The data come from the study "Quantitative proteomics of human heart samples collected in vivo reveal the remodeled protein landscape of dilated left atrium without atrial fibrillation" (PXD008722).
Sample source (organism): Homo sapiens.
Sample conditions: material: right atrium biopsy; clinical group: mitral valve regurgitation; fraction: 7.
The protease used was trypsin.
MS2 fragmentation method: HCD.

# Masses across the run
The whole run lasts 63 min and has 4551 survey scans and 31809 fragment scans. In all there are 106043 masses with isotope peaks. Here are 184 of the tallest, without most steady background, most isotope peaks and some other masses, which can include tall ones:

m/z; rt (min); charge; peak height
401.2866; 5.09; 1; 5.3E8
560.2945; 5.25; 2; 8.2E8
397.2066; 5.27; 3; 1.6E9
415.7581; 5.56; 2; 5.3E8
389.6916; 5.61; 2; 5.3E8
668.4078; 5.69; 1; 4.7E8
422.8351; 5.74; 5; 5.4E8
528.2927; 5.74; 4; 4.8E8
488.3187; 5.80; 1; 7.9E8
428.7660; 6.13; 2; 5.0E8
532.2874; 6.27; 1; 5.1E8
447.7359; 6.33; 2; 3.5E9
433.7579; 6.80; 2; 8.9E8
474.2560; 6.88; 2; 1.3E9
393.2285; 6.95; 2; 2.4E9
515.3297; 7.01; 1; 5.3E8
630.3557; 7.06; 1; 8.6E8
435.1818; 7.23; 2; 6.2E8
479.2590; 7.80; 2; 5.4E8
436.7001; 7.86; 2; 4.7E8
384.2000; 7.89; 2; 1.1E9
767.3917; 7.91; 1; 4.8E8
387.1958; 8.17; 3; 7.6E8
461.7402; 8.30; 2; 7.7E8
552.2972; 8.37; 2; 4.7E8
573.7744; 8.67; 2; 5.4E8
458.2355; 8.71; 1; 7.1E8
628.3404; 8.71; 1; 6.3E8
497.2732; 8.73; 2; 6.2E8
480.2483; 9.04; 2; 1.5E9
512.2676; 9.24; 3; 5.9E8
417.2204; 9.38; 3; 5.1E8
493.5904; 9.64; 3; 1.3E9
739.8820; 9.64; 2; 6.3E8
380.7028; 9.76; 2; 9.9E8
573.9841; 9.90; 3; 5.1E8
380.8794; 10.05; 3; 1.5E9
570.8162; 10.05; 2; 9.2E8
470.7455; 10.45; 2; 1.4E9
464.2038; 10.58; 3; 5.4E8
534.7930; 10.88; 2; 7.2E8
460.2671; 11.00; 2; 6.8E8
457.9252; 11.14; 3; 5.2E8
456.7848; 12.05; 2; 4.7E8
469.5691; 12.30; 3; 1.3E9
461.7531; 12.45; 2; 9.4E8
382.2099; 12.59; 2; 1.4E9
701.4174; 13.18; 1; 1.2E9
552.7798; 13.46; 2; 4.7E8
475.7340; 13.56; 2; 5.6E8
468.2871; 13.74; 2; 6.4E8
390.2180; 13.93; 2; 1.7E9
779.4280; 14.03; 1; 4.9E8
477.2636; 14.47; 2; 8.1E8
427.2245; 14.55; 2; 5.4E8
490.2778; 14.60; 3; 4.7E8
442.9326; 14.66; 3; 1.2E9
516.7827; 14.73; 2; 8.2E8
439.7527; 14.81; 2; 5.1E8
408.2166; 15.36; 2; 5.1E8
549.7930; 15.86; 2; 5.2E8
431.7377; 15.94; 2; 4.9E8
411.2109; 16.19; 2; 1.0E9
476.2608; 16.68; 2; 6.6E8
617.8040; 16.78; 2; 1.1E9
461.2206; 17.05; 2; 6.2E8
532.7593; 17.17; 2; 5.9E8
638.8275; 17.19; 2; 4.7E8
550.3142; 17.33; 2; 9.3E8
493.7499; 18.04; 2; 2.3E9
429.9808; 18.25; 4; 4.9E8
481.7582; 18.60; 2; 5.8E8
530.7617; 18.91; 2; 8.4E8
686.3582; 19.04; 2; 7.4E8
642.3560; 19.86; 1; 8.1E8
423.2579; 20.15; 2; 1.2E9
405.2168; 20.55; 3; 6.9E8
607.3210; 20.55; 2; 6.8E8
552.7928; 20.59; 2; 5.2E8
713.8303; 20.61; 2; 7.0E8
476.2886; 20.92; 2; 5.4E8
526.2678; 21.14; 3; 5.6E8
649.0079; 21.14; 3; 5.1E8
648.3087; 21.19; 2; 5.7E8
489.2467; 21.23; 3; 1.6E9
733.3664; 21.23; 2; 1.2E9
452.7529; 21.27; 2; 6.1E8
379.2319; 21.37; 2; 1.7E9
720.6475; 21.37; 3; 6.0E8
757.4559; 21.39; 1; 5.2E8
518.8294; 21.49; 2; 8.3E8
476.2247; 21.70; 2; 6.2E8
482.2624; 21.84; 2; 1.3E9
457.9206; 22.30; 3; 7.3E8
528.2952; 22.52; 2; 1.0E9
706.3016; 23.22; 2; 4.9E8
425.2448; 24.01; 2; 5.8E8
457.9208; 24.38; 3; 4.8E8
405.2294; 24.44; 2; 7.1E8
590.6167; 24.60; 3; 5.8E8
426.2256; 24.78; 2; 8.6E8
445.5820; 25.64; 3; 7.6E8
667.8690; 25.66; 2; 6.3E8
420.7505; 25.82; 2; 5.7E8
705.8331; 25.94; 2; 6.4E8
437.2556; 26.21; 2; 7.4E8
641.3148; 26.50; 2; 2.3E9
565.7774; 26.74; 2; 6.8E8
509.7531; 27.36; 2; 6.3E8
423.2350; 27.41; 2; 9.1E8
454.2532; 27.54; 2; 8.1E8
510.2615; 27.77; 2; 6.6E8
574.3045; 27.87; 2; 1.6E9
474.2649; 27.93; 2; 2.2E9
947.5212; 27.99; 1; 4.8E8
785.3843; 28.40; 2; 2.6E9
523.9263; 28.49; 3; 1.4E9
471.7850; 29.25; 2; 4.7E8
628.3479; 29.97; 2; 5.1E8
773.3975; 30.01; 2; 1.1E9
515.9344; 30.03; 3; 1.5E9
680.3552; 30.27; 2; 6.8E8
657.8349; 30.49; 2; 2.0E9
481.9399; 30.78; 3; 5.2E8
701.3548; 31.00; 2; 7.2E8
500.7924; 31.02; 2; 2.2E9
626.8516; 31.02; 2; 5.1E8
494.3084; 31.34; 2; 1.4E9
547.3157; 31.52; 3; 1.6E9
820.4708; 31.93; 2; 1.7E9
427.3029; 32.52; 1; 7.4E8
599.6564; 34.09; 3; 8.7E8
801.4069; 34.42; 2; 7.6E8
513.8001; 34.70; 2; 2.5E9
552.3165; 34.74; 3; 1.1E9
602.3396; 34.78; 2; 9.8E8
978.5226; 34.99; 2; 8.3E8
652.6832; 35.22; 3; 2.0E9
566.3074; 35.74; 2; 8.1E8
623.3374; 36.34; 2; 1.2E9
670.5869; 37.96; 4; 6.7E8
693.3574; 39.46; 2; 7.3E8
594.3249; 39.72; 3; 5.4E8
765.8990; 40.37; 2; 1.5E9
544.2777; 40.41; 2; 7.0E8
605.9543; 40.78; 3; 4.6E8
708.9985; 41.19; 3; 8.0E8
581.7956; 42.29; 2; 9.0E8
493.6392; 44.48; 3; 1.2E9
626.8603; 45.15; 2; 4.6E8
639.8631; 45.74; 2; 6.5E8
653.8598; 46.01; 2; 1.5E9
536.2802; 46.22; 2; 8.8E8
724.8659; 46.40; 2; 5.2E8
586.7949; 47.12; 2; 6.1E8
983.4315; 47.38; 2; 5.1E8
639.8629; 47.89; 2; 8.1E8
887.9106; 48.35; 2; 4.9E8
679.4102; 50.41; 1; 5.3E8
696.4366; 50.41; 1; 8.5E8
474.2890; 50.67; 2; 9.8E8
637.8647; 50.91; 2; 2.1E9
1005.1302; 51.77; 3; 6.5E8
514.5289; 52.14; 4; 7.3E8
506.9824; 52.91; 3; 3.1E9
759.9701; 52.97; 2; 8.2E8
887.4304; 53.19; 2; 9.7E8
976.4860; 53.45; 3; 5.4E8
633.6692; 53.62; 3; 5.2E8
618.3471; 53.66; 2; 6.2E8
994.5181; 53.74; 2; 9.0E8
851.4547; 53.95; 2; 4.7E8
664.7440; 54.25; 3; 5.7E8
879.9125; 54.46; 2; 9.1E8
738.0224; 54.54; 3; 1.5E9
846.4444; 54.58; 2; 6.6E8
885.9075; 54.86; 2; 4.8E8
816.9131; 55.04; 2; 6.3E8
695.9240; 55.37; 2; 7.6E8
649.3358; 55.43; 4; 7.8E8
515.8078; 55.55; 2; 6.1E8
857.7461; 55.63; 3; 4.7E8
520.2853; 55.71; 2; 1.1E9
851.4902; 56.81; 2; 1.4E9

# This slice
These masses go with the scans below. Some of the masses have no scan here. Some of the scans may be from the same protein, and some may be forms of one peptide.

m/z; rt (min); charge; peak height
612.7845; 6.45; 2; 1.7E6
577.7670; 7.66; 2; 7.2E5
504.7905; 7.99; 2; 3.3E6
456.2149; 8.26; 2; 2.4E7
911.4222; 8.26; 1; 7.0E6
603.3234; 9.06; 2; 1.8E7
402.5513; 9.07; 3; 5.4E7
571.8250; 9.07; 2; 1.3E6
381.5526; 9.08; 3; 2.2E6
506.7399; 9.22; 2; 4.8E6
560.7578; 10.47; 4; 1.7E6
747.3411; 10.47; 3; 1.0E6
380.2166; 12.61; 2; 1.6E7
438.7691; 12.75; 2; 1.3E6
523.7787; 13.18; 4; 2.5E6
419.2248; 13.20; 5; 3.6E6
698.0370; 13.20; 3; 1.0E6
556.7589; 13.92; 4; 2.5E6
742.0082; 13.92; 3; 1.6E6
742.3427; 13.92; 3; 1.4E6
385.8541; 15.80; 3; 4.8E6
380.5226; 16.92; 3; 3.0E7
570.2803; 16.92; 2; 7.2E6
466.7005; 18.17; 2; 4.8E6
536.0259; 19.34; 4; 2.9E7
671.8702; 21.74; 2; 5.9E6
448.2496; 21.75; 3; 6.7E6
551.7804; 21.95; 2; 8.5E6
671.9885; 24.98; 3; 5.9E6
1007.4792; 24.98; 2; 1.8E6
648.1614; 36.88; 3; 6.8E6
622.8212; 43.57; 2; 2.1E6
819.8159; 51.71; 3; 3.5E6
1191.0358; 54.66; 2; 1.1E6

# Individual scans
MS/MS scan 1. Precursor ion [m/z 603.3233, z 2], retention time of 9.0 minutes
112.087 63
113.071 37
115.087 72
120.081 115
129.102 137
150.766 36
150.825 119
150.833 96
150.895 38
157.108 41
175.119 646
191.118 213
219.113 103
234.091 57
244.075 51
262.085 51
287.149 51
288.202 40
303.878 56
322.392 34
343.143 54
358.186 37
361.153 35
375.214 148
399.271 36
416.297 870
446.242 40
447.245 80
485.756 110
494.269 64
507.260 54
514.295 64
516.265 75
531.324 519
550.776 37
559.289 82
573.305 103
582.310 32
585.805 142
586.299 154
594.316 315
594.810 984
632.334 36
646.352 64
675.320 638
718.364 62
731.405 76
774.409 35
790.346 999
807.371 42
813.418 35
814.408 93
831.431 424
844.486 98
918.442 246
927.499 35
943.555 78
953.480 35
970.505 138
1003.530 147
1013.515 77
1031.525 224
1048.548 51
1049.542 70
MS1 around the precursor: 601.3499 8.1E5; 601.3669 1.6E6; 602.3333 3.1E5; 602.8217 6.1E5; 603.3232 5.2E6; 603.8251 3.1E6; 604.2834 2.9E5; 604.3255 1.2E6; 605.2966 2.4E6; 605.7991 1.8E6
Candidate sequences:
1. AFRGQDDKIR: secure, 99%
Annotation: {"175.119": "y1+", "288.202": "y2+", "416.297": "y3+", "531.324": "y4+", "646.352": "y5+", "774.409": "y6+", "831.431": "y7+", "494.269": "y8++", "219.113": "b2+", "375.214": "b3+", "675.320": "b6+", "790.346": "b7+", "918.442": "b8+", "1031.525": "b9+", "516.265": "b9++", "157.108": "y1-H2O+", "399.271": "y3-NH3+", "514.295": "y4-NH3+", "813.418": "y7-H2O+", "814.408": "y7-NH3+", "970.505": "y8-NH3+", "485.756": "y8-NH3++", "559.289": "y9-NH3++", "358.186": "b3-NH3+", "1013.515": "b9-H2O+", "507.260": "b9-H2O++", "191.118": "a2+", "1003.530": "a9+", "594.316": "precursor-H2O++", "594.810": "precursor-NH3++", "112.087": "Imm-R-NH3", "120.081": "Imm-F"}

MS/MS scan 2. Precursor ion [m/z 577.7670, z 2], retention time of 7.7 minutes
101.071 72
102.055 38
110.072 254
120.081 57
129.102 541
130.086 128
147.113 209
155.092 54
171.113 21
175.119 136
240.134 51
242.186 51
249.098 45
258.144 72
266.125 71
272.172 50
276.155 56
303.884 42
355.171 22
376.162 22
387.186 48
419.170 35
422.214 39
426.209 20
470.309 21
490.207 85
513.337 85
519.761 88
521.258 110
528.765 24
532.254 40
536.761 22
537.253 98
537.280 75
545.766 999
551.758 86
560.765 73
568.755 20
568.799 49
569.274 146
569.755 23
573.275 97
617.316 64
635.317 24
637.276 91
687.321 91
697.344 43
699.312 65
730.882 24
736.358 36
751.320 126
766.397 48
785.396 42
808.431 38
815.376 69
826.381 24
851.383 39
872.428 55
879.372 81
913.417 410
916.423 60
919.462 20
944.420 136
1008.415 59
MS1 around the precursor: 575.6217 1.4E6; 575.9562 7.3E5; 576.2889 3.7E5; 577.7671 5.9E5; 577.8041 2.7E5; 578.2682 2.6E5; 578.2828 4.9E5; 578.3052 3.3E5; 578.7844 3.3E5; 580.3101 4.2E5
Candidate sequences:
1. RM(ox)DAFNQEK: secure, 99%
Annotation: {"147.113": "y1+", "276.155": "y2+", "736.358": "y6+", "851.383": "y7+", "419.170": "b3+", "490.207": "b4+", "637.276": "b5+", "751.320": "b6+", "376.162": "b6++", "879.372": "b7+", "1008.415": "b8+", "129.102": "y1-H2O+", "130.086": "y1-NH3+", "258.144": "y2-H2O+", "387.186": "y3-NH3+", "355.171": "b3-CH4SO+", "426.209": "b4-CH4SO+", "573.275": "b5-CH4SO+", "687.321": "b6-CH4SO+", "815.376": "b7-CH4SO+", "944.420": "b8-CH4SO+", "545.766": "precursor-CH4SO++", "568.755": "precursor-H2O++", "101.071": "Imm-Q", "102.055": "Imm-E", "120.081": "Imm-F"}

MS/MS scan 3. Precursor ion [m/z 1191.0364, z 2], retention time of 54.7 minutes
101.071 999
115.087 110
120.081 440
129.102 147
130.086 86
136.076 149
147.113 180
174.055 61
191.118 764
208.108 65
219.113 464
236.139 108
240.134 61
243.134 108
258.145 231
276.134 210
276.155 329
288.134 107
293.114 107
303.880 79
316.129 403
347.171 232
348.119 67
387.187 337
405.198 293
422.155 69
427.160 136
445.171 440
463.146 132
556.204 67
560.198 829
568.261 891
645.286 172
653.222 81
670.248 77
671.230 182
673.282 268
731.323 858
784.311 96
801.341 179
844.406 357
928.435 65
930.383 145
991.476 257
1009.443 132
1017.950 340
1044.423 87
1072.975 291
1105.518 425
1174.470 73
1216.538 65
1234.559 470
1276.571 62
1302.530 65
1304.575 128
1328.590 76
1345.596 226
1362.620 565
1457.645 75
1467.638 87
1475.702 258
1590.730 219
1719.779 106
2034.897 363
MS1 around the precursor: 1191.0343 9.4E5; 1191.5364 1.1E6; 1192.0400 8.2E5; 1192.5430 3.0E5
Candidate sequences:
1. AFQPW(diox)EDIQENFLYYEEK: probable, 85%
Annotation: {"147.113": "y1+", "276.155": "y2+", "405.198": "y3+", "568.261": "y4+", "731.323": "y5+", "844.406": "y6+", "991.476": "y7+", "1105.518": "y8+", "1234.559": "y9+", "1362.620": "y10+", "1475.702": "y11+", "1590.730": "y12+", "1719.779": "y13+", "2034.897": "y15+", "1017.950": "y15++", "219.113": "b2+", "347.171": "b3+", "129.102": "y1-H2O+", "130.086": "y1-NH3+", "258.145": "y2-H2O+", "387.187": "y3-H2O+", "1345.596": "y10-NH3+", "1009.443": "y15-NH3++", "1072.975": "y16-H2O++", "191.118": "a2+", "276.134": "internal-FQ", "288.134": "internal-PW(diox)-CO", "293.114": "internal-YE", "316.129": "internal-PW(diox)", "348.119": "internal-W(diox)E", "422.155": "internal-YEE", "427.160": "internal-PW(diox)E-H2O", "445.171": "internal-PW(diox)E", "463.146": "internal-W(diox)ED", "560.198": "internal-PW(diox)ED", "673.282": "internal-PW(diox)EDI", "801.341": "internal-PW(diox)EDIQ", "101.071": "Imm-Q", "120.081": "Imm-F", "136.076": "Imm-Y"}

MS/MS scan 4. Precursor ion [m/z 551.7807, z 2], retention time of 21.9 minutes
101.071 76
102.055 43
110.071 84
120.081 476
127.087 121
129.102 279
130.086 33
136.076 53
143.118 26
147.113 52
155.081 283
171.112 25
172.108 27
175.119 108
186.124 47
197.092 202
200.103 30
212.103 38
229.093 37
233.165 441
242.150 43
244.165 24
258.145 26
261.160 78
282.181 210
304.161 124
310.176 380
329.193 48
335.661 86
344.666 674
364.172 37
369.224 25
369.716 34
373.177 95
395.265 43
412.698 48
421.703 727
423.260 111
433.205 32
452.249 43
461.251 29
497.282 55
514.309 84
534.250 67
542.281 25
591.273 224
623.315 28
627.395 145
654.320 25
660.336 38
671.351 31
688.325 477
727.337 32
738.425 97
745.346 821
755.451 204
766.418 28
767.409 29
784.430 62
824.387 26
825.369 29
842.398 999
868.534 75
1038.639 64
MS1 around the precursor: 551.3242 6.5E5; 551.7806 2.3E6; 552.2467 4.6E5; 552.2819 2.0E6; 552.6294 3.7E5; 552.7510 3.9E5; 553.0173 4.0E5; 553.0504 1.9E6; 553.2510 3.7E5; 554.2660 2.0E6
Candidate sequences:
1. FLPGPGTEER: secure, 99%
Annotation: {"175.119": "y1+", "304.161": "y2+", "433.205": "y3+", "534.250": "y4+", "591.273": "y5+", "688.325": "y6+", "344.666": "y6++", "745.346": "y7+", "373.177": "y7++", "842.398": "y8+", "421.703": "y8++", "261.160": "b2+", "335.661": "y6-H2O++", "727.337": "y7-H2O+", "364.172": "y7-H2O++", "824.387": "y8-H2O+", "825.369": "y8-NH3+", "412.698": "y8-H2O++", "233.165": "a2+", "127.087": "internal-PG-CO", "155.081": "internal-PG", "212.103": "internal-GPG", "102.055": "Imm-E", "120.081": "Imm-F"}
Probable co-eluting peptide: GKNNTVGLIQLNRPK (3+, m/z 551.33): y1+ 147.113, b2+ 186.124, y2+ 244.165, y4+ 514.309, y5+ 627.395, b7+ 671.351, y6+ 755.451, b8+ 784.430, y7+ 868.534, y9+ 1038.639

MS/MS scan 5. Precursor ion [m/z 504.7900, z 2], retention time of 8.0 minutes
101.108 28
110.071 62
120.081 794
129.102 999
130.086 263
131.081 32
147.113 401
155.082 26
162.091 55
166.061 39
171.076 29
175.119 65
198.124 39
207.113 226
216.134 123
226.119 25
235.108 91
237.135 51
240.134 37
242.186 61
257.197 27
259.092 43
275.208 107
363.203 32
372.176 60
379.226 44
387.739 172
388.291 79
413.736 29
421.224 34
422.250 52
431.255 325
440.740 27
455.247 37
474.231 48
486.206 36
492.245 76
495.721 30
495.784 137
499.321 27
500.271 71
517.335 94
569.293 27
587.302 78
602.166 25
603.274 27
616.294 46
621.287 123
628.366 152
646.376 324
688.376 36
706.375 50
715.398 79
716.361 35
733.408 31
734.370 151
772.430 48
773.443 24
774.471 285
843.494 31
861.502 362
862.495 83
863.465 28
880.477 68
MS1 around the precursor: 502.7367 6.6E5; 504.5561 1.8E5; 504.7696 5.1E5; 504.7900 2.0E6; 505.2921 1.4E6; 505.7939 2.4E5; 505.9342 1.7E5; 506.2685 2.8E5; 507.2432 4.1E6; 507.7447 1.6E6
Candidate sequences:
1. FSKEELKK: secure, 99%
Annotation: {"147.113": "y1+", "275.208": "y2+", "388.291": "y3+", "517.335": "y4+", "646.376": "y5+", "774.471": "y6+", "387.739": "y6++", "861.502": "y7+", "431.255": "y7++", "235.108": "b2+", "363.203": "b3+", "492.245": "b4+", "621.287": "b5+", "734.370": "b6+", "129.102": "y1-H2O+", "130.086": "y1-NH3+", "257.197": "y2-H2O+", "499.321": "y4-H2O+", "628.366": "y5-H2O+", "379.226": "y6-NH3++", "843.494": "y7-H2O+", "422.250": "y7-H2O++", "474.231": "b4-H2O+", "603.274": "b5-H2O+", "716.361": "b6-H2O+", "207.113": "a2+", "706.375": "a6+", "495.784": "precursor-H2O++", "198.124": "internal-SK-H2O", "216.134": "internal-SK", "242.186": "internal-LK", "259.092": "internal-EE", "372.176": "internal-EEL", "500.271": "internal-KEEL", "101.108": "Imm-K", "120.081": "Imm-F"}

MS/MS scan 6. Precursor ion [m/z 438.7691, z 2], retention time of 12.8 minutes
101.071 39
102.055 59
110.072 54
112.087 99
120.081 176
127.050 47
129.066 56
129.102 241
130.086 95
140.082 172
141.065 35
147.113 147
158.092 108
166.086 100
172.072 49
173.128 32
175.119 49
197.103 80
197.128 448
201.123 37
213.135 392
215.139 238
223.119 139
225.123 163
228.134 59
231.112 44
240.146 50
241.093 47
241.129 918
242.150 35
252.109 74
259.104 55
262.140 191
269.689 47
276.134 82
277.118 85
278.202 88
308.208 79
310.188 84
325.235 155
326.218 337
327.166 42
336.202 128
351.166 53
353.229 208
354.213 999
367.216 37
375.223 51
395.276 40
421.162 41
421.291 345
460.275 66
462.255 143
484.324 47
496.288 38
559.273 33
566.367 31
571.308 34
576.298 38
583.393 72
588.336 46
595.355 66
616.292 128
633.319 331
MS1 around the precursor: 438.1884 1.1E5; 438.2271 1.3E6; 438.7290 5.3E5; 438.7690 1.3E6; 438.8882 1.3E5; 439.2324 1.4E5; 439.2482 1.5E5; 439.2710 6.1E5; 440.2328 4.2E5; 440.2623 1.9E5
Candidate sequences:
1. KKQVVQF: probable, 85%
Annotation: {"166.086": "y1+", "484.324": "b4+", "583.393": "b5+", "276.134": "y2-H2O+", "277.118": "y2-NH3+", "566.367": "b5-NH3+", "101.071": "Imm-Q", "120.081": "Imm-F"}

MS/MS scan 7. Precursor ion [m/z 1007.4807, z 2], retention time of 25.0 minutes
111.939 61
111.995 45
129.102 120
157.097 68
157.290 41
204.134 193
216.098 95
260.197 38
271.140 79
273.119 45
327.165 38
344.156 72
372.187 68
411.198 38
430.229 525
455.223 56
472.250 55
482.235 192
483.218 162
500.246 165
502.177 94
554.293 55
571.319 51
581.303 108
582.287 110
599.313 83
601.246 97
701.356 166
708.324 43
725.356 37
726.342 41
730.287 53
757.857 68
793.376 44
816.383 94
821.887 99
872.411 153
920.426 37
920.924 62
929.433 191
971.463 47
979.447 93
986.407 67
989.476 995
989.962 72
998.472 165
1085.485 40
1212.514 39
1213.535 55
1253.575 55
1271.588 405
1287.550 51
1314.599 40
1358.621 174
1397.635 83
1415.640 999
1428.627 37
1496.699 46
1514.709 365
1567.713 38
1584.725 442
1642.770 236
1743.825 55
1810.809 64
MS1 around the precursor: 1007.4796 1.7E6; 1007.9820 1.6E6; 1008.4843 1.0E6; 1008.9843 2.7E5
Candidate sequences: unassigned

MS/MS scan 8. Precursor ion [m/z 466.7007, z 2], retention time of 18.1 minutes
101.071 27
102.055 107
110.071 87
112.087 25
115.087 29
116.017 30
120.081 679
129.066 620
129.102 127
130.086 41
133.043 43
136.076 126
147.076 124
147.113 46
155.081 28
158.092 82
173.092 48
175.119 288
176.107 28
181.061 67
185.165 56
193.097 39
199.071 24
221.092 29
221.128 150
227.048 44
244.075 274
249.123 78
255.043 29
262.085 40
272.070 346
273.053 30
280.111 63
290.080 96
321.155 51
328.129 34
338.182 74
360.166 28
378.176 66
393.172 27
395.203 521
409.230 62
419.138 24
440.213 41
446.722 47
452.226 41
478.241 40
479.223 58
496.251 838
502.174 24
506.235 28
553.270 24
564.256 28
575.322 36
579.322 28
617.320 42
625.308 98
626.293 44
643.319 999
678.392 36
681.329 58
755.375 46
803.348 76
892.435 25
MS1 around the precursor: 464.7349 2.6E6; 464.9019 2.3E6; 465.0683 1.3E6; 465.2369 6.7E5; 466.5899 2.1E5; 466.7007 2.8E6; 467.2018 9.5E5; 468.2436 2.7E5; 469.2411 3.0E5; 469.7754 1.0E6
Candidate sequences:
1. EC(cam)FTGYR: secure, 99%
Annotation: {"175.119": "y1+", "338.182": "y2+", "395.203": "y3+", "496.251": "y4+", "643.319": "y5+", "803.348": "y6+", "290.080": "b2+", "158.092": "y1-NH3+", "321.155": "y2-NH3+", "378.176": "y3-NH3+", "478.241": "y4-H2O+", "479.223": "y4-NH3+", "625.308": "y5-H2O+", "626.293": "y5-NH3+", "393.172": "y6-H2O++", "272.070": "b2-H2O+", "419.138": "b3-H2O+", "102.055": "a1+", "262.085": "a2+", "193.097": "internal-GY-CO", "221.092": "internal-GY", "221.128": "internal-FT-CO", "249.123": "internal-FT", "112.087": "Imm-R-NH3", "120.081": "Imm-F", "133.043": "Imm-C(cam)", "136.076": "Imm-Y"}

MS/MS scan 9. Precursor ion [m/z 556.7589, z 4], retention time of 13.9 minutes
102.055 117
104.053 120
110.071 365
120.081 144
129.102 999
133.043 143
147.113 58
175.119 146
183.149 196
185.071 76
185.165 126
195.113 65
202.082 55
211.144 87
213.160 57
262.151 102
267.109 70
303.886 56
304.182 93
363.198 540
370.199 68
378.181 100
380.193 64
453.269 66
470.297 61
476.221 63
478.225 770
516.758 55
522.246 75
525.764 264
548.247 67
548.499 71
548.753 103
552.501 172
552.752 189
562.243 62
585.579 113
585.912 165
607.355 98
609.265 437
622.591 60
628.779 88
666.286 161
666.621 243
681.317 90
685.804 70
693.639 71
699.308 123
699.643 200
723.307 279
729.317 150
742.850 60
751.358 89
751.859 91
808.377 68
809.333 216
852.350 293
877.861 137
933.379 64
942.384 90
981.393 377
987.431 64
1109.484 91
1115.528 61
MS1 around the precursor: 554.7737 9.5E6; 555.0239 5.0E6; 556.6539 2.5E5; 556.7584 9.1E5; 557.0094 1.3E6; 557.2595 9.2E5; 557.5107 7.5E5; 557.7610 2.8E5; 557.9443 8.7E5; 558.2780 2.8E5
Candidate sequences:
1. KVIEHC(cam)SNFKEENMDTSR: secure, 99%
Annotation: {"175.119": "y1+", "262.151": "y2+", "363.198": "y3+", "478.225": "y4+", "609.265": "y5+", "723.307": "y6+", "852.350": "y7+", "981.393": "y8+", "1109.484": "y9+", "628.779": "y10++", "685.804": "y11++", "729.317": "y12++", "809.333": "y13++", "877.861": "y14++", "585.579": "y14+++", "942.384": "y15++", "666.286": "y16+++", "699.308": "y17+++", "470.297": "b4+", "607.355": "b5+", "304.182": "b5++", "1115.528": "b9+", "751.358": "b12++", "808.377": "b13++", "933.379": "y15-H2O++", "211.144": "b2-NH3+", "453.269": "b4-NH3+", "476.221": "b8-NH3++", "742.850": "b12-NH3++", "552.501": "precursor-NH3++++", "185.165": "internal-VI-CO", "202.082": "internal-SN", "213.160": "internal-VI", "267.109": "internal-EH", "380.193": "internal-IEH", "102.055": "Imm-E", "104.053": "Imm-M", "110.071": "Imm-H", "120.081": "Imm-F", "133.043": "Imm-C(cam)", "552.752": "precursor-NH3++++ 13C", "585.912": "y14+++ 13C", "666.621": "y16+++ 13C", "699.643": "y17+++ 13C", "751.859": "b12++ 13C"}

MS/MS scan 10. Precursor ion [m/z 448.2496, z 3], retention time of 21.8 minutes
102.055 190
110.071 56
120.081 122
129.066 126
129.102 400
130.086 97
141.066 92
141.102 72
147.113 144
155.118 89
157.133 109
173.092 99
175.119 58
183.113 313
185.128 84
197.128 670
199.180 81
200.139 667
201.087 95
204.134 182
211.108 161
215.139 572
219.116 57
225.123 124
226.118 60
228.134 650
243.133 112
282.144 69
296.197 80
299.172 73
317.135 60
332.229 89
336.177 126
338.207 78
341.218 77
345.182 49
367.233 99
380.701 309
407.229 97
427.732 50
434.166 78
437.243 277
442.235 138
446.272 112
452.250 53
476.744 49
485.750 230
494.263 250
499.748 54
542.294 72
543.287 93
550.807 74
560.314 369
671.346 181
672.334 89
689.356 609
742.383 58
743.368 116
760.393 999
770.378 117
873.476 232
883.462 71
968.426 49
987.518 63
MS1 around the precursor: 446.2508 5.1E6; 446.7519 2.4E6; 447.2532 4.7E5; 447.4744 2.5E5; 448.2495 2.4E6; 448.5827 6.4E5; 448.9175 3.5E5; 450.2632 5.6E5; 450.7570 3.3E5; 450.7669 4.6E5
Candidate sequences:
1. ELLNLAENNKGK: secure, 99%
Annotation: {"147.113": "y1+", "204.134": "y2+", "332.229": "y3+", "446.272": "y4+", "560.314": "y5+", "689.356": "y6+", "345.182": "y6++", "760.393": "y7+", "380.701": "y7++", "873.476": "y8+", "437.243": "y8++", "987.518": "y9+", "494.263": "y9++", "550.807": "y10++", "243.133": "b2+", "129.102": "y1-H2O+", "130.086": "y1-NH3+", "543.287": "y5-NH3+", "671.346": "y6-H2O+", "672.334": "y6-NH3+", "336.177": "y6-H2O++", "742.383": "y7-H2O+", "743.368": "y7-NH3+", "485.750": "y9-NH3++", "542.294": "y10-NH3++", "225.123": "b2-H2O+", "338.207": "b3-H2O+", "452.250": "b4-H2O+", "102.055": "a1+", "215.139": "a2+", "157.133": "internal-LA-CO", "173.092": "internal-AE-CO", "185.128": "internal-LA", "200.139": "internal-LN-CO", "201.087": "internal-AE", "228.134": "internal-LN", "299.172": "internal-NLA", "341.218": "internal-LLN"}

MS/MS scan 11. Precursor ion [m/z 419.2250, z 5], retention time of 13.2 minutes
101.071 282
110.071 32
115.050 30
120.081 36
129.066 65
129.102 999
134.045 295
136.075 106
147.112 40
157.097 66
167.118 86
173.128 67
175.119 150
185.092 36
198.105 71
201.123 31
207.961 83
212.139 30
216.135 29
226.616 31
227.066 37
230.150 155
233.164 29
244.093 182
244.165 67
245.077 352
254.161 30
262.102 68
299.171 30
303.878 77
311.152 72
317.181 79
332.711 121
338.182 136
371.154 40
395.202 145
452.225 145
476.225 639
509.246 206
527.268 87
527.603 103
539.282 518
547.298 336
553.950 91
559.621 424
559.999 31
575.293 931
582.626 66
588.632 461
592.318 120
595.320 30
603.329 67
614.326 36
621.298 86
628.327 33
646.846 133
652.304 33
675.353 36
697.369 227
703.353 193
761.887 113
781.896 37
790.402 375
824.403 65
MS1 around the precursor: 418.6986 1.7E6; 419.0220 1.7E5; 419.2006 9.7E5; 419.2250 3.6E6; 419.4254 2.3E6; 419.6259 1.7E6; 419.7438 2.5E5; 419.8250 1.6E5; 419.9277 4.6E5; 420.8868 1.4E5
Candidate sequences:
1. VTKSPGETSKPRPFAGGGYR: secure, 99%
Annotation: {"175.119": "y1+", "338.182": "y2+", "395.202": "y3+", "198.105": "y3++", "452.225": "y4+", "226.616": "y4++", "509.246": "y5+", "824.403": "y8+", "539.282": "y10++", "603.329": "y11++", "646.846": "y12++", "697.369": "y13++", "761.887": "y14++", "790.402": "y15++", "527.268": "y15+++", "559.621": "y16+++", "588.632": "y17+++", "201.123": "b2+", "173.128": "a2+", "299.171": "internal-TKS-H2O", "317.181": "internal-TKS", "371.154": "internal-SPGE", "120.081": "Imm-F", "136.075": "Imm-Y", "527.603": "y15+++ 13C"}

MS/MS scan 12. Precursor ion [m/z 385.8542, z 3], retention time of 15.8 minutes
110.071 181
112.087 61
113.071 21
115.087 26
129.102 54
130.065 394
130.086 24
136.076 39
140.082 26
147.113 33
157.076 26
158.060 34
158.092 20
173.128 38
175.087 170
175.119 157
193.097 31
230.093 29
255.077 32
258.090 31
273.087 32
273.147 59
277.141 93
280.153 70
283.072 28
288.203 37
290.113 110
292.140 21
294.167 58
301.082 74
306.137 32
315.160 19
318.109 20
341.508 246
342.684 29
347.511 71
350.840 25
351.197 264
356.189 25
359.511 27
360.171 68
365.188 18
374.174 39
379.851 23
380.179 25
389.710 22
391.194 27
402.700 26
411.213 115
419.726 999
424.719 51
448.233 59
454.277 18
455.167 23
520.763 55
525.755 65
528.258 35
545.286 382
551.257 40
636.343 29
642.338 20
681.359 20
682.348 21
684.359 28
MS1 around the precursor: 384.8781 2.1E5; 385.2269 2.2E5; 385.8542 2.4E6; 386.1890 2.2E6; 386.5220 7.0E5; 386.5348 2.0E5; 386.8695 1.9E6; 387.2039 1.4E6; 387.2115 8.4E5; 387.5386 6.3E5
Candidate sequences:
1. DW(ox)HRPC(cam)LR: probable, 90%
Annotation: {"175.119": "y1+", "288.203": "y2+", "448.233": "y3+", "545.286": "y4+", "273.147": "y4++", "351.197": "y5++", "419.726": "y6++", "280.153": "y6+++", "520.763": "y7++", "347.511": "y7+++", "318.109": "b2+", "455.167": "b3+", "306.137": "b4++", "158.092": "y1-NH3+", "528.258": "y4-NH3+", "684.359": "y5-NH3+", "342.684": "y5-NH3++", "411.213": "y6-NH3++", "290.113": "a2+", "379.851": "precursor-H2O+++", "380.179": "precursor-NH3+++", "258.090": "internal-PC(cam)", "294.167": "internal-HR", "110.071": "Imm-H", "112.087": "Imm-R-NH3"}

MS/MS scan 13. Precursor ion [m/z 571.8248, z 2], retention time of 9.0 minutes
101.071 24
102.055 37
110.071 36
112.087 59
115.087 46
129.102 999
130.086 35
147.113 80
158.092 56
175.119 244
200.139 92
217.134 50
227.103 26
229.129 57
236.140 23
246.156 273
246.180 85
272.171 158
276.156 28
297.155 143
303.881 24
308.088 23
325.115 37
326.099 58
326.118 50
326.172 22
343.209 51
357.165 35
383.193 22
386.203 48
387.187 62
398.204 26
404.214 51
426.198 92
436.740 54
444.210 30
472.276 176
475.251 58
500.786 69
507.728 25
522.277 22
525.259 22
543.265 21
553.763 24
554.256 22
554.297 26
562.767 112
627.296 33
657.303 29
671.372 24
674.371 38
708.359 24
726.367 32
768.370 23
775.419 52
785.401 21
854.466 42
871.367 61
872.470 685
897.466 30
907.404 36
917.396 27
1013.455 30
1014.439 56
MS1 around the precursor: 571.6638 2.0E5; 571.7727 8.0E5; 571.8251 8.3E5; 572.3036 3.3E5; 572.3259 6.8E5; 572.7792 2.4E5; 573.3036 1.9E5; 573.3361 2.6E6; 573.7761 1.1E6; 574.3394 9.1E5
Candidate sequences:
1. AAKPTTTPEVK: secure, 99%
Annotation: {"147.113": "y1+", "246.180": "y2+", "472.276": "y4+", "674.371": "y6+", "775.419": "y7+", "872.470": "y8+", "436.740": "y8++", "500.786": "y9++", "671.372": "b7+", "897.466": "b9+", "129.102": "y1-H2O+", "130.086": "y1-NH3+", "854.466": "y8-H2O+", "115.087": "a2+", "326.172": "internal-PEV", "627.296": "internal-PTTTPE", "102.055": "Imm-E"}

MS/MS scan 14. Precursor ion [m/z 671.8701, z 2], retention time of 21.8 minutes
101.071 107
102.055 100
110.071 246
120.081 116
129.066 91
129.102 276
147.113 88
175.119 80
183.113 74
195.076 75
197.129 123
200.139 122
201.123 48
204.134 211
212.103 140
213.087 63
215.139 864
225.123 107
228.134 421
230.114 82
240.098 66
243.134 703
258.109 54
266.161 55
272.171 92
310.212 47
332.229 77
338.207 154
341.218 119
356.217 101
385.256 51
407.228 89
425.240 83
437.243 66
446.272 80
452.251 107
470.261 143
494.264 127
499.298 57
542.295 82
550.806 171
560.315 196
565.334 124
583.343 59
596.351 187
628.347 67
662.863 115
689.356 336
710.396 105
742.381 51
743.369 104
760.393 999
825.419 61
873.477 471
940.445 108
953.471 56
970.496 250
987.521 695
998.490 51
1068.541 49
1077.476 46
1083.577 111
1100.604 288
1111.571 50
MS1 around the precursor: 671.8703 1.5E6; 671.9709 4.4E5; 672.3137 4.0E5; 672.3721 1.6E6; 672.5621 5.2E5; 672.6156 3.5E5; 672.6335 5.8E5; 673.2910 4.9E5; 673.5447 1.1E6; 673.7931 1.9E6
The same neutral mass as scan 10, at another charge and at about the same time. The peaks in common include that scan's y5+, y6+, y7+, y8+, y8++, y9+, y9++ and y10++.
Candidate sequences:
1. ELLNLAENNKGK: secure, 99%
Annotation: {"147.113": "y1+", "204.134": "y2+", "332.229": "y3+", "446.272": "y4+", "560.315": "y5+", "689.356": "y6+", "760.393": "y7+", "873.477": "y8+", "437.243": "y8++", "987.521": "y9+", "494.264": "y9++", "1100.604": "y10+", "550.806": "y10++", "243.134": "b2+", "356.217": "b3+", "470.261": "b4+", "583.343": "b5+", "129.102": "y1-H2O+", "742.381": "y7-H2O+", "743.369": "y7-NH3+", "970.496": "y9-NH3+", "1083.577": "y10-NH3+", "542.295": "y10-NH3++", "225.123": "b2-H2O+", "338.207": "b3-H2O+", "452.251": "b4-H2O+", "565.334": "b5-H2O+", "102.055": "a1+", "215.139": "a2+", "662.863": "precursor-H2O++", "200.139": "internal-LN-CO", "228.134": "internal-LN", "341.218": "internal-LLN"}

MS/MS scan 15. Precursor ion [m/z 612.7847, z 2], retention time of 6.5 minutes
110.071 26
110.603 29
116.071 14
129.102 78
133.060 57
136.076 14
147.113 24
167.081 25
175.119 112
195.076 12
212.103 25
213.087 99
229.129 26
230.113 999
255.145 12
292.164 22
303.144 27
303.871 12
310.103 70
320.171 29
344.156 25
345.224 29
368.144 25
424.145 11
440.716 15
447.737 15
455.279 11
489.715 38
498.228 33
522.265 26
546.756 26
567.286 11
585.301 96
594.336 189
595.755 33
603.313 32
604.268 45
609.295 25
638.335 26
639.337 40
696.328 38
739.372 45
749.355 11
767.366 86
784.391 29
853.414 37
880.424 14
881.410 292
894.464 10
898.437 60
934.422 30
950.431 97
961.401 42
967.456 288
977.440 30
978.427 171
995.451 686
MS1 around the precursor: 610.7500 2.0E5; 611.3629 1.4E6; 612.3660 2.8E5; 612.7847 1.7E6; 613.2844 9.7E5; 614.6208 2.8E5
Candidate sequences:
1. YRTTSSANNPN: secure, 99%
Annotation: {"133.060": "y1+", "230.113": "y2+", "344.156": "y3+", "320.171": "b2+", "522.265": "b4+", "609.295": "b5+", "696.328": "b6+", "767.366": "b7+", "881.410": "b8+", "995.451": "b9+", "498.228": "b9++", "546.756": "b10++", "212.103": "y2-H2O+", "213.087": "y2-NH3+", "303.144": "b2-NH3+", "749.355": "b7-H2O+", "977.440": "b9-H2O+", "978.427": "b9-NH3+", "489.715": "b9-NH3++", "739.372": "a7+", "853.414": "a8+", "967.456": "a9+", "604.268": "precursor-NH3++", "136.076": "Imm-Y"}

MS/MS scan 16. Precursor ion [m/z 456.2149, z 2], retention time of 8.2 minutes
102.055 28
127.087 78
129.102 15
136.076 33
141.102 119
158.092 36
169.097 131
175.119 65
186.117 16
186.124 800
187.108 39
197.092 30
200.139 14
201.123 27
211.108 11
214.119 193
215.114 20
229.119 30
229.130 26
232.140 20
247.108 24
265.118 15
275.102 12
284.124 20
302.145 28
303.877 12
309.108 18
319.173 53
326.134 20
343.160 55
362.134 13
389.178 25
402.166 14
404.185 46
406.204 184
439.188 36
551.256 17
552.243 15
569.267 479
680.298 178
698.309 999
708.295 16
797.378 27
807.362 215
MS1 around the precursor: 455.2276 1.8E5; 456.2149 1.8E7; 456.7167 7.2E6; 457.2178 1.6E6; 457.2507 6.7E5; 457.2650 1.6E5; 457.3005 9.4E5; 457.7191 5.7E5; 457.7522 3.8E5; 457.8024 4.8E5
Candidate sequences:
1. NVEYSSGR: secure, 99%
Annotation: {"175.119": "y1+", "232.140": "y2+", "319.173": "y3+", "406.204": "y4+", "569.267": "y5+", "698.309": "y6+", "797.378": "y7+", "214.119": "b2+", "343.160": "b3+", "158.092": "y1-NH3+", "215.114": "y2-NH3+", "302.145": "y3-NH3+", "389.178": "y4-NH3+", "551.256": "y5-H2O+", "552.243": "y5-NH3+", "197.092": "b2-NH3+", "326.134": "b3-NH3+", "186.124": "a2+", "201.123": "internal-VE-CO", "211.108": "internal-VE-H2O", "229.119": "internal-VE", "102.055": "Imm-E", "136.076": "Imm-Y"}

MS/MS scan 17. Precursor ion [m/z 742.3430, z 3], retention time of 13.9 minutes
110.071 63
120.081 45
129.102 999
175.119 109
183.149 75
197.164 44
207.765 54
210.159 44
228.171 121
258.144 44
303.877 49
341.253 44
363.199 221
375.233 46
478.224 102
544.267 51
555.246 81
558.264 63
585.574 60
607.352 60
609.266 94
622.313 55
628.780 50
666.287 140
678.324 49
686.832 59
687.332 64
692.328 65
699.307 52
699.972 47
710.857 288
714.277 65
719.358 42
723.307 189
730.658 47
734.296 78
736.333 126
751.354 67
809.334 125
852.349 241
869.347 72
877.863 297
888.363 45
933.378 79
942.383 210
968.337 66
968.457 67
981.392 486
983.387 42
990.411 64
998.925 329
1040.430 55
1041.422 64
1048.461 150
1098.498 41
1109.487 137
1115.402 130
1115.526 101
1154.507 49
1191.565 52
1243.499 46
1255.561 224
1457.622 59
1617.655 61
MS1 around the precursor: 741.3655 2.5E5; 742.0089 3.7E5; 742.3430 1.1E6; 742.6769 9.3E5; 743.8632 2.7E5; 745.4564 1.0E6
Candidate sequences:
1. KVIEHC(cam)SNFKEENMDTSR selected as M+1: secure, 99%
Annotation: {"175.119": "y1+", "363.199": "y3+", "478.224": "y4+", "609.266": "y5+", "723.307": "y6+", "852.349": "y7+", "981.392": "y8+", "1109.487": "y9+", "555.246": "y9++", "628.780": "y10++", "1457.622": "y12+", "1617.655": "y13+", "809.334": "y13++", "877.863": "y14++", "942.383": "y15++", "998.925": "y16++", "666.287": "y16+++", "1048.461": "y17++", "699.307": "y17+++", "228.171": "b2+", "341.253": "b3+", "607.352": "b5+", "968.457": "b8+", "1115.526": "b9+", "558.264": "b9++", "622.313": "b10++", "686.832": "b11++", "751.354": "b12++", "869.347": "y14-NH3++", "933.378": "y15-H2O++", "990.411": "y16-NH3++", "210.159": "b2-H2O+", "1098.498": "b9-NH3+", "678.324": "b11-NH3++", "736.333": "precursor-NH3+++", "258.144": "internal-KE", "110.071": "Imm-H", "120.081": "Imm-F", "687.332": "b11++ 13C"}

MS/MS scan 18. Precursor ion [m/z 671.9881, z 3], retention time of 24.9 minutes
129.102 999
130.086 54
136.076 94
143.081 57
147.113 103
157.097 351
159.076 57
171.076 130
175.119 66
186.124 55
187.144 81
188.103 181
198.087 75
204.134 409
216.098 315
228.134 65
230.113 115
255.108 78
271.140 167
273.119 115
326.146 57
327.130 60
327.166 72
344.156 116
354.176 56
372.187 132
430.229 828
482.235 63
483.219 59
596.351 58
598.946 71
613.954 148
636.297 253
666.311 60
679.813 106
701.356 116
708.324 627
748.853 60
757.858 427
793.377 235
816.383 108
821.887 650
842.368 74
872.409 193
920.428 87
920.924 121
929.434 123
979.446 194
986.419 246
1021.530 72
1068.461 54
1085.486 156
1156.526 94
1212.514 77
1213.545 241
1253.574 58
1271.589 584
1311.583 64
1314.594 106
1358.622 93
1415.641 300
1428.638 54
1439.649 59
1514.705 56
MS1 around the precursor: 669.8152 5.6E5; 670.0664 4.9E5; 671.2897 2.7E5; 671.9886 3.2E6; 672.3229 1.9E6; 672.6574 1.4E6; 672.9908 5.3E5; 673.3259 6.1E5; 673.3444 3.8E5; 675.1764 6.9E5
Candidate sequences: no peptide assigned

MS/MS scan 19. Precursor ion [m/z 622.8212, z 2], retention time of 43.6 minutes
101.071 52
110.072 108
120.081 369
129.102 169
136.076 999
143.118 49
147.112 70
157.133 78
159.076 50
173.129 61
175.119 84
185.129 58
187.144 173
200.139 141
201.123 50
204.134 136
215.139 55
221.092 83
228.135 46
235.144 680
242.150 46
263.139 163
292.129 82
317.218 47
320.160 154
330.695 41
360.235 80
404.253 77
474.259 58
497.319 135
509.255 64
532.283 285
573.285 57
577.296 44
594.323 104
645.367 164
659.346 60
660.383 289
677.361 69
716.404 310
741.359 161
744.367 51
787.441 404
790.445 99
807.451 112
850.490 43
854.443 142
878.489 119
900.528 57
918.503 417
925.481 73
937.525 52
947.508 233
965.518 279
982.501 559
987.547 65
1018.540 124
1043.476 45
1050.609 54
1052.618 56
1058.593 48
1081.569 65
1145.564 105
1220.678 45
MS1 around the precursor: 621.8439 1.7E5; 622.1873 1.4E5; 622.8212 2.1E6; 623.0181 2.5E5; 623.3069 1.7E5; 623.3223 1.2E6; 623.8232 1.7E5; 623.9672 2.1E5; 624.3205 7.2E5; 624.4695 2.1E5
Candidate sequences:
1. VYGALM(ox)W(kyn)SLGK: probable, 90%
Annotation: {"147.112": "y1+", "204.134": "y2+", "317.218": "y3+", "404.253": "y4+", "594.323": "y5+", "741.359": "y6+", "854.443": "y7+", "925.481": "y8+", "982.501": "y9+", "1145.564": "y10+", "573.285": "y10++", "263.139": "b2+", "320.160": "b3+", "129.102": "y1-H2O+", "577.296": "y5-NH3+", "677.361": "y6-CH4SO+", "790.445": "y7-CH4SO+", "918.503": "y9-CH4SO+", "1081.569": "y10-CH4SO+", "235.144": "a2+", "242.150": "internal-GAL", "292.129": "internal-YGA", "136.076": "Imm-Y"}

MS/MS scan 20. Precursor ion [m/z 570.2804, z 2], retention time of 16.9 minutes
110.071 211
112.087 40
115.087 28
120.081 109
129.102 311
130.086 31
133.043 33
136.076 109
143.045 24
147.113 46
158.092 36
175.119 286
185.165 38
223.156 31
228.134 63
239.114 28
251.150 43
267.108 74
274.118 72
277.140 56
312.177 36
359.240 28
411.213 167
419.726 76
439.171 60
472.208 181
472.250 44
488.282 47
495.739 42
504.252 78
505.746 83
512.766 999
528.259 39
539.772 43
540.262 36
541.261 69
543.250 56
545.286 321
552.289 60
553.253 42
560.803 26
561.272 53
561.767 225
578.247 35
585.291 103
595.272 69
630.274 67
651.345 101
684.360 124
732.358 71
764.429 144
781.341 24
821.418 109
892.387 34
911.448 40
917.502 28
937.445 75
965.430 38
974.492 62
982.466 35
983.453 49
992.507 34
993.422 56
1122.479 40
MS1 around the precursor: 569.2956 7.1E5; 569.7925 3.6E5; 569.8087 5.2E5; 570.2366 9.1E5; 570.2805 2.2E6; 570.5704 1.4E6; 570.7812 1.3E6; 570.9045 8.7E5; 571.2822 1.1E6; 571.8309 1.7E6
Against scan 12, the neutral mass is about 15.99 Da lighter. Recurring here: scan 12's y1+, y4+ and y6++. Moved by the same mass, divided by the ion's charge: that scan's b3+ to 439.171, y7++ to 512.766.
Candidate sequences:
1. DWHRPC(cam)LR: probable, 95%
Annotation: {"175.119": "y1+", "545.286": "y4+", "419.726": "y6++", "512.766": "y7++", "439.171": "b3+", "595.272": "b4+", "158.092": "y1-NH3+", "528.259": "y4-NH3+", "684.360": "y5-NH3+", "821.418": "y6-NH3+", "411.213": "y6-NH3++", "504.252": "y7-NH3++", "578.247": "b4-NH3+", "274.118": "a2+", "561.272": "precursor-H2O++", "561.767": "precursor-NH3++", "110.071": "Imm-H", "112.087": "Imm-R-NH3", "133.043": "Imm-C(cam)"}

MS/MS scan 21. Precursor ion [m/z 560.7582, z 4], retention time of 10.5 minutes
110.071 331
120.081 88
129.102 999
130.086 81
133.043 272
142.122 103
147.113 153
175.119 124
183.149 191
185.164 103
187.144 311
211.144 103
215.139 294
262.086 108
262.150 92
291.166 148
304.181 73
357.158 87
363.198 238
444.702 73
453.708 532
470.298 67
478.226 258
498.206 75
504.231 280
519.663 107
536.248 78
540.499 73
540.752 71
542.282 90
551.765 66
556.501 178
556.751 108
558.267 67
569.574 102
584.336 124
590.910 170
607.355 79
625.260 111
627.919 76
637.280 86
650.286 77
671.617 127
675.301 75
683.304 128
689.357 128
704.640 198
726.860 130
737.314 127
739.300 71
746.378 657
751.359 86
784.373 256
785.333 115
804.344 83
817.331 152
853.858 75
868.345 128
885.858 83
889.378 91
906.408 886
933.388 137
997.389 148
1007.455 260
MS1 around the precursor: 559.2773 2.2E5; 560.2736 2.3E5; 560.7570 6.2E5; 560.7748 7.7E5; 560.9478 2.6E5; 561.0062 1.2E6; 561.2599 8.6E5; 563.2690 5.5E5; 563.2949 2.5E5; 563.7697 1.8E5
Relative to scan 9, the neutral mass is about 16.00 Da heavier. The peaks in common include that scan's b4+, b5+, b5++, b12++, y1+, y2+, y3+ and y4+. Moved by the same mass, divided by the ion's charge: that scan's y5+ to 625.260, y6+ to 739.300, y7+ to 868.345, y8+ to 997.389, y12++ to 737.314.
Candidate sequences:
1. KVIEHC(cam)SNFKEENM(ox)DTSR: secure, 99%
Annotation: {"175.119": "y1+", "262.150": "y2+", "363.198": "y3+", "478.226": "y4+", "625.260": "y5+", "739.300": "y6+", "868.345": "y7+", "997.389": "y8+", "737.314": "y12++", "817.331": "y13++", "885.858": "y14++", "590.910": "y14+++", "671.617": "y16+++", "704.640": "y17+++", "470.298": "b4+", "607.355": "b5+", "304.181": "b5++", "558.267": "b9++", "751.359": "b12++", "675.301": "y6-CH4SO+", "804.344": "y7-CH4SO+", "933.388": "y8-CH4SO+", "785.333": "y13-CH4SO++", "853.858": "y14-CH4SO++", "211.144": "b2-NH3+", "556.501": "precursor-NH3++++", "110.071": "Imm-H", "120.081": "Imm-F", "133.043": "Imm-C(cam)", "556.751": "precursor-NH3++++ 13C"}
Probable co-eluting peptide: ITC(cam)GGNNIGSK (2+, m/z 560.78): y1+ 147.113, b2+ 215.139, y3+ 291.166, y7+ 689.357, y8+ 746.378, y9+ 906.408, y10+ 1007.455

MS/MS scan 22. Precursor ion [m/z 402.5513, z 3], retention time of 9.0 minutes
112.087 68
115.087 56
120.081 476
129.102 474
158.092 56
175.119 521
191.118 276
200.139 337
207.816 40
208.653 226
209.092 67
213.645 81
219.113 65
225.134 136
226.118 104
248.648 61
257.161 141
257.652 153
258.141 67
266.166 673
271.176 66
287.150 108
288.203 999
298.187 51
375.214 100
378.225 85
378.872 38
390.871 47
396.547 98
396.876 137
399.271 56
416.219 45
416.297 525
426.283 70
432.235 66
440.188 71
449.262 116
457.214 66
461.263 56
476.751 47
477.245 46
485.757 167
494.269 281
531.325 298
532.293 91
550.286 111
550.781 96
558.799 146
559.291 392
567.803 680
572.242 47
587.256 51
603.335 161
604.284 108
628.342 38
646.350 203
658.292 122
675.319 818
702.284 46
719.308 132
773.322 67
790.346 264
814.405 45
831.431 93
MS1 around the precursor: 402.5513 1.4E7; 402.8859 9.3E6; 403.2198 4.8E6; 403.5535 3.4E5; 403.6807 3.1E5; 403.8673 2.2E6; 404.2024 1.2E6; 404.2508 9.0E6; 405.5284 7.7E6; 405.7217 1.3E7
The same neutral mass as scan 1, in a different charge state and at about the same time. The peaks in common include that scan's b7+, y1+, y2+, y3+, y4+, y5+, y7+ and y8++.
Candidate sequences:
1. AFRGQDDKIR: secure, 99%
Annotation: {"175.119": "y1+", "288.203": "y2+", "416.297": "y3+", "208.653": "y3++", "531.325": "y4+", "266.166": "y4++", "646.350": "y5+", "831.431": "y7+", "416.219": "y7++", "494.269": "y8++", "567.803": "y9++", "378.872": "y9+++", "219.113": "b2+", "375.214": "b3+", "432.235": "b4+", "675.319": "b6+", "790.346": "b7+", "158.092": "y1-NH3+", "271.176": "y2-NH3+", "399.271": "y3-NH3+", "200.139": "y3-NH3++", "257.161": "y4-H2O++", "257.652": "y4-NH3++", "628.342": "y5-H2O+", "814.405": "y7-NH3+", "485.757": "y8-NH3++", "558.799": "y9-H2O++", "559.291": "y9-NH3++", "658.292": "b6-NH3+", "773.322": "b7-NH3+", "191.118": "a2+", "396.547": "precursor-H2O+++", "396.876": "precursor-NH3+++", "457.214": "internal-RGQD", "112.087": "Imm-R-NH3", "120.081": "Imm-F"}

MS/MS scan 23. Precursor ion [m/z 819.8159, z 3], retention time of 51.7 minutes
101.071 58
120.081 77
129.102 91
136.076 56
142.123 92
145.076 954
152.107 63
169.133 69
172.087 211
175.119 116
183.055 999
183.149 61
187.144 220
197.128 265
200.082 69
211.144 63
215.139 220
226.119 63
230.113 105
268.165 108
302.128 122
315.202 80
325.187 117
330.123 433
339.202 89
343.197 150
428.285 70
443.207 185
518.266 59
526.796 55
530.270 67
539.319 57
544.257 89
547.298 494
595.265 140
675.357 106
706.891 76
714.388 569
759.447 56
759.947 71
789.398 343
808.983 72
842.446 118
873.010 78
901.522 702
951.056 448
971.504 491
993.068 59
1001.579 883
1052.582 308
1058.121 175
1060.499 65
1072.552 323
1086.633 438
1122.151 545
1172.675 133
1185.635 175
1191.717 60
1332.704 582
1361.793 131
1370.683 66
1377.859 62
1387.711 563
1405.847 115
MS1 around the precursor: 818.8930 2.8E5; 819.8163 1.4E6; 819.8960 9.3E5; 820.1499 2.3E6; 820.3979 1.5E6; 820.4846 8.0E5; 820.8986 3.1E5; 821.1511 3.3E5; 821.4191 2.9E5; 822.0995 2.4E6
Candidate sequences:
1. LTAGLTVGQVRPLVPLQPVTQNR: secure, 99%
Annotation: {"175.119": "y1+", "518.266": "y4+", "714.388": "y6+", "842.446": "y7+", "1052.582": "y9+", "526.796": "y9++", "1361.793": "y12+", "759.447": "y13++", "808.983": "y14++", "873.010": "y15++", "901.522": "y16++", "951.056": "y17++", "1001.579": "y18++", "1058.121": "y19++", "1086.633": "y20++", "1122.151": "y21++", "1172.675": "y22++", "215.139": "b2+", "343.197": "b4+", "1405.847": "b14+", "993.068": "y18-NH3++", "197.128": "b2-H2O+", "268.165": "b3-H2O+", "325.187": "b4-H2O+", "539.319": "b6-H2O+", "187.144": "a2+", "315.202": "a4+", "1377.859": "a14+", "183.149": "internal-PL-CO", "211.144": "internal-PL", "226.119": "internal-QP", "230.113": "internal-TQ", "339.202": "internal-PLQ", "101.071": "Imm-Q", "759.947": "y13++ 13C"}

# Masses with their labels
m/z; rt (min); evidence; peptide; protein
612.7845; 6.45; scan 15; YRTTSSANNPN; DDX17
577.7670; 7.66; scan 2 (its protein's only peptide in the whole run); RM(ox)DAFNQEK; BIN3 (rests on one peptide)
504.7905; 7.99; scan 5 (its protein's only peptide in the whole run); FSKEELKK; CDC5L (rests on one peptide)
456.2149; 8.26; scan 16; NVEYSSGR; APOBEC2
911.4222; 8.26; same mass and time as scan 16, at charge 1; NVEYSSGR; APOBEC2
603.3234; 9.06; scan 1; AFRGQDDKIR; EHD4
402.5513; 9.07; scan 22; AFRGQDDKIR; EHD4
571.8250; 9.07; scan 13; AAKPTTTPEVK; MAP1B
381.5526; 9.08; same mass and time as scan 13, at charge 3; AAKPTTTPEVK; MAP1B
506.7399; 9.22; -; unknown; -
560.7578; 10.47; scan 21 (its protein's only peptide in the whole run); KVIEHC(cam)SNFKEENM(ox)DTSR; ZER1 (rests on one peptide)
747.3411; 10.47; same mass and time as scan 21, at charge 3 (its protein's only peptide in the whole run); KVIEHC(cam)SNFKEENM(ox)DTSR; ZER1 (rests on one peptide)
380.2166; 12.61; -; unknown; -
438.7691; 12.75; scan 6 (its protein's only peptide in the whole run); KKQVVQF; CRYZL1 (rests on one peptide)
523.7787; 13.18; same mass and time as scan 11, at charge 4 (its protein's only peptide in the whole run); VTKSPGETSKPRPFAGGGYR; NSFL1C (rests on one peptide)
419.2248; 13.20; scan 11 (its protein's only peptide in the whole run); VTKSPGETSKPRPFAGGGYR; NSFL1C (rests on one peptide)
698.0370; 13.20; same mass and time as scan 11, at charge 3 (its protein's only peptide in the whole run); VTKSPGETSKPRPFAGGGYR; NSFL1C (rests on one peptide)
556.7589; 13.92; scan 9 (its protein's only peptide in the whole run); KVIEHC(cam)SNFKEENMDTSR; ZER1 (rests on one peptide)
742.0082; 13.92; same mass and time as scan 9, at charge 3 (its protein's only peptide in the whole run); KVIEHC(cam)SNFKEENMDTSR; ZER1 (rests on one peptide)
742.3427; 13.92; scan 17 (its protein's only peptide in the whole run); KVIEHC(cam)SNFKEENMDTSR selected as M+1; ZER1 (rests on one peptide)
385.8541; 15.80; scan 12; DW(ox)HRPC(cam)LR; CRIP2
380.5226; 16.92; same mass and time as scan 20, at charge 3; DWHRPC(cam)LR; CRIP2
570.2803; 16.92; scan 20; DWHRPC(cam)LR; CRIP2
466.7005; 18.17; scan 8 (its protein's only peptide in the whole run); EC(cam)FTGYR; TMLHE (or a close relative) (rests on one peptide)
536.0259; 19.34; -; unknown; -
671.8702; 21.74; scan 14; ELLNLAENNKGK; TATDN1
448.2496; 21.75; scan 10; ELLNLAENNKGK; TATDN1
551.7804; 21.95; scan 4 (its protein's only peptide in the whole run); FLPGPGTEER; THTPA (rests on one peptide)
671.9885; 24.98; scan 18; unknown; -
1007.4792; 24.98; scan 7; unknown; -
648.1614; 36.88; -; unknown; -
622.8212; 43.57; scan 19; VYGALM(ox)W(kyn)SLGK; EHD4 (or a close relative)
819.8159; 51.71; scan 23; LTAGLTVGQVRPLVPLQPVTQNR; PKP2
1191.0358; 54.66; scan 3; AFQPW(diox)EDIQENFLYYEEK; APOBEC2

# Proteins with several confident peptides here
- Scans 1, 19 and 22: 2 peptides of EH domain-containing protein 4 (EHD4, Q9H223). These scans cover residues 209-218 and 235-245 of its 541 residues. 1 of the peptides could also come from a close relative.
- Scans 3 and 16: 2 peptides of C->U-editing enzyme APOBEC-2 (APOBEC2, Q9Y235). These scans cover residues 58-65 and 201-218 of its 224 residues.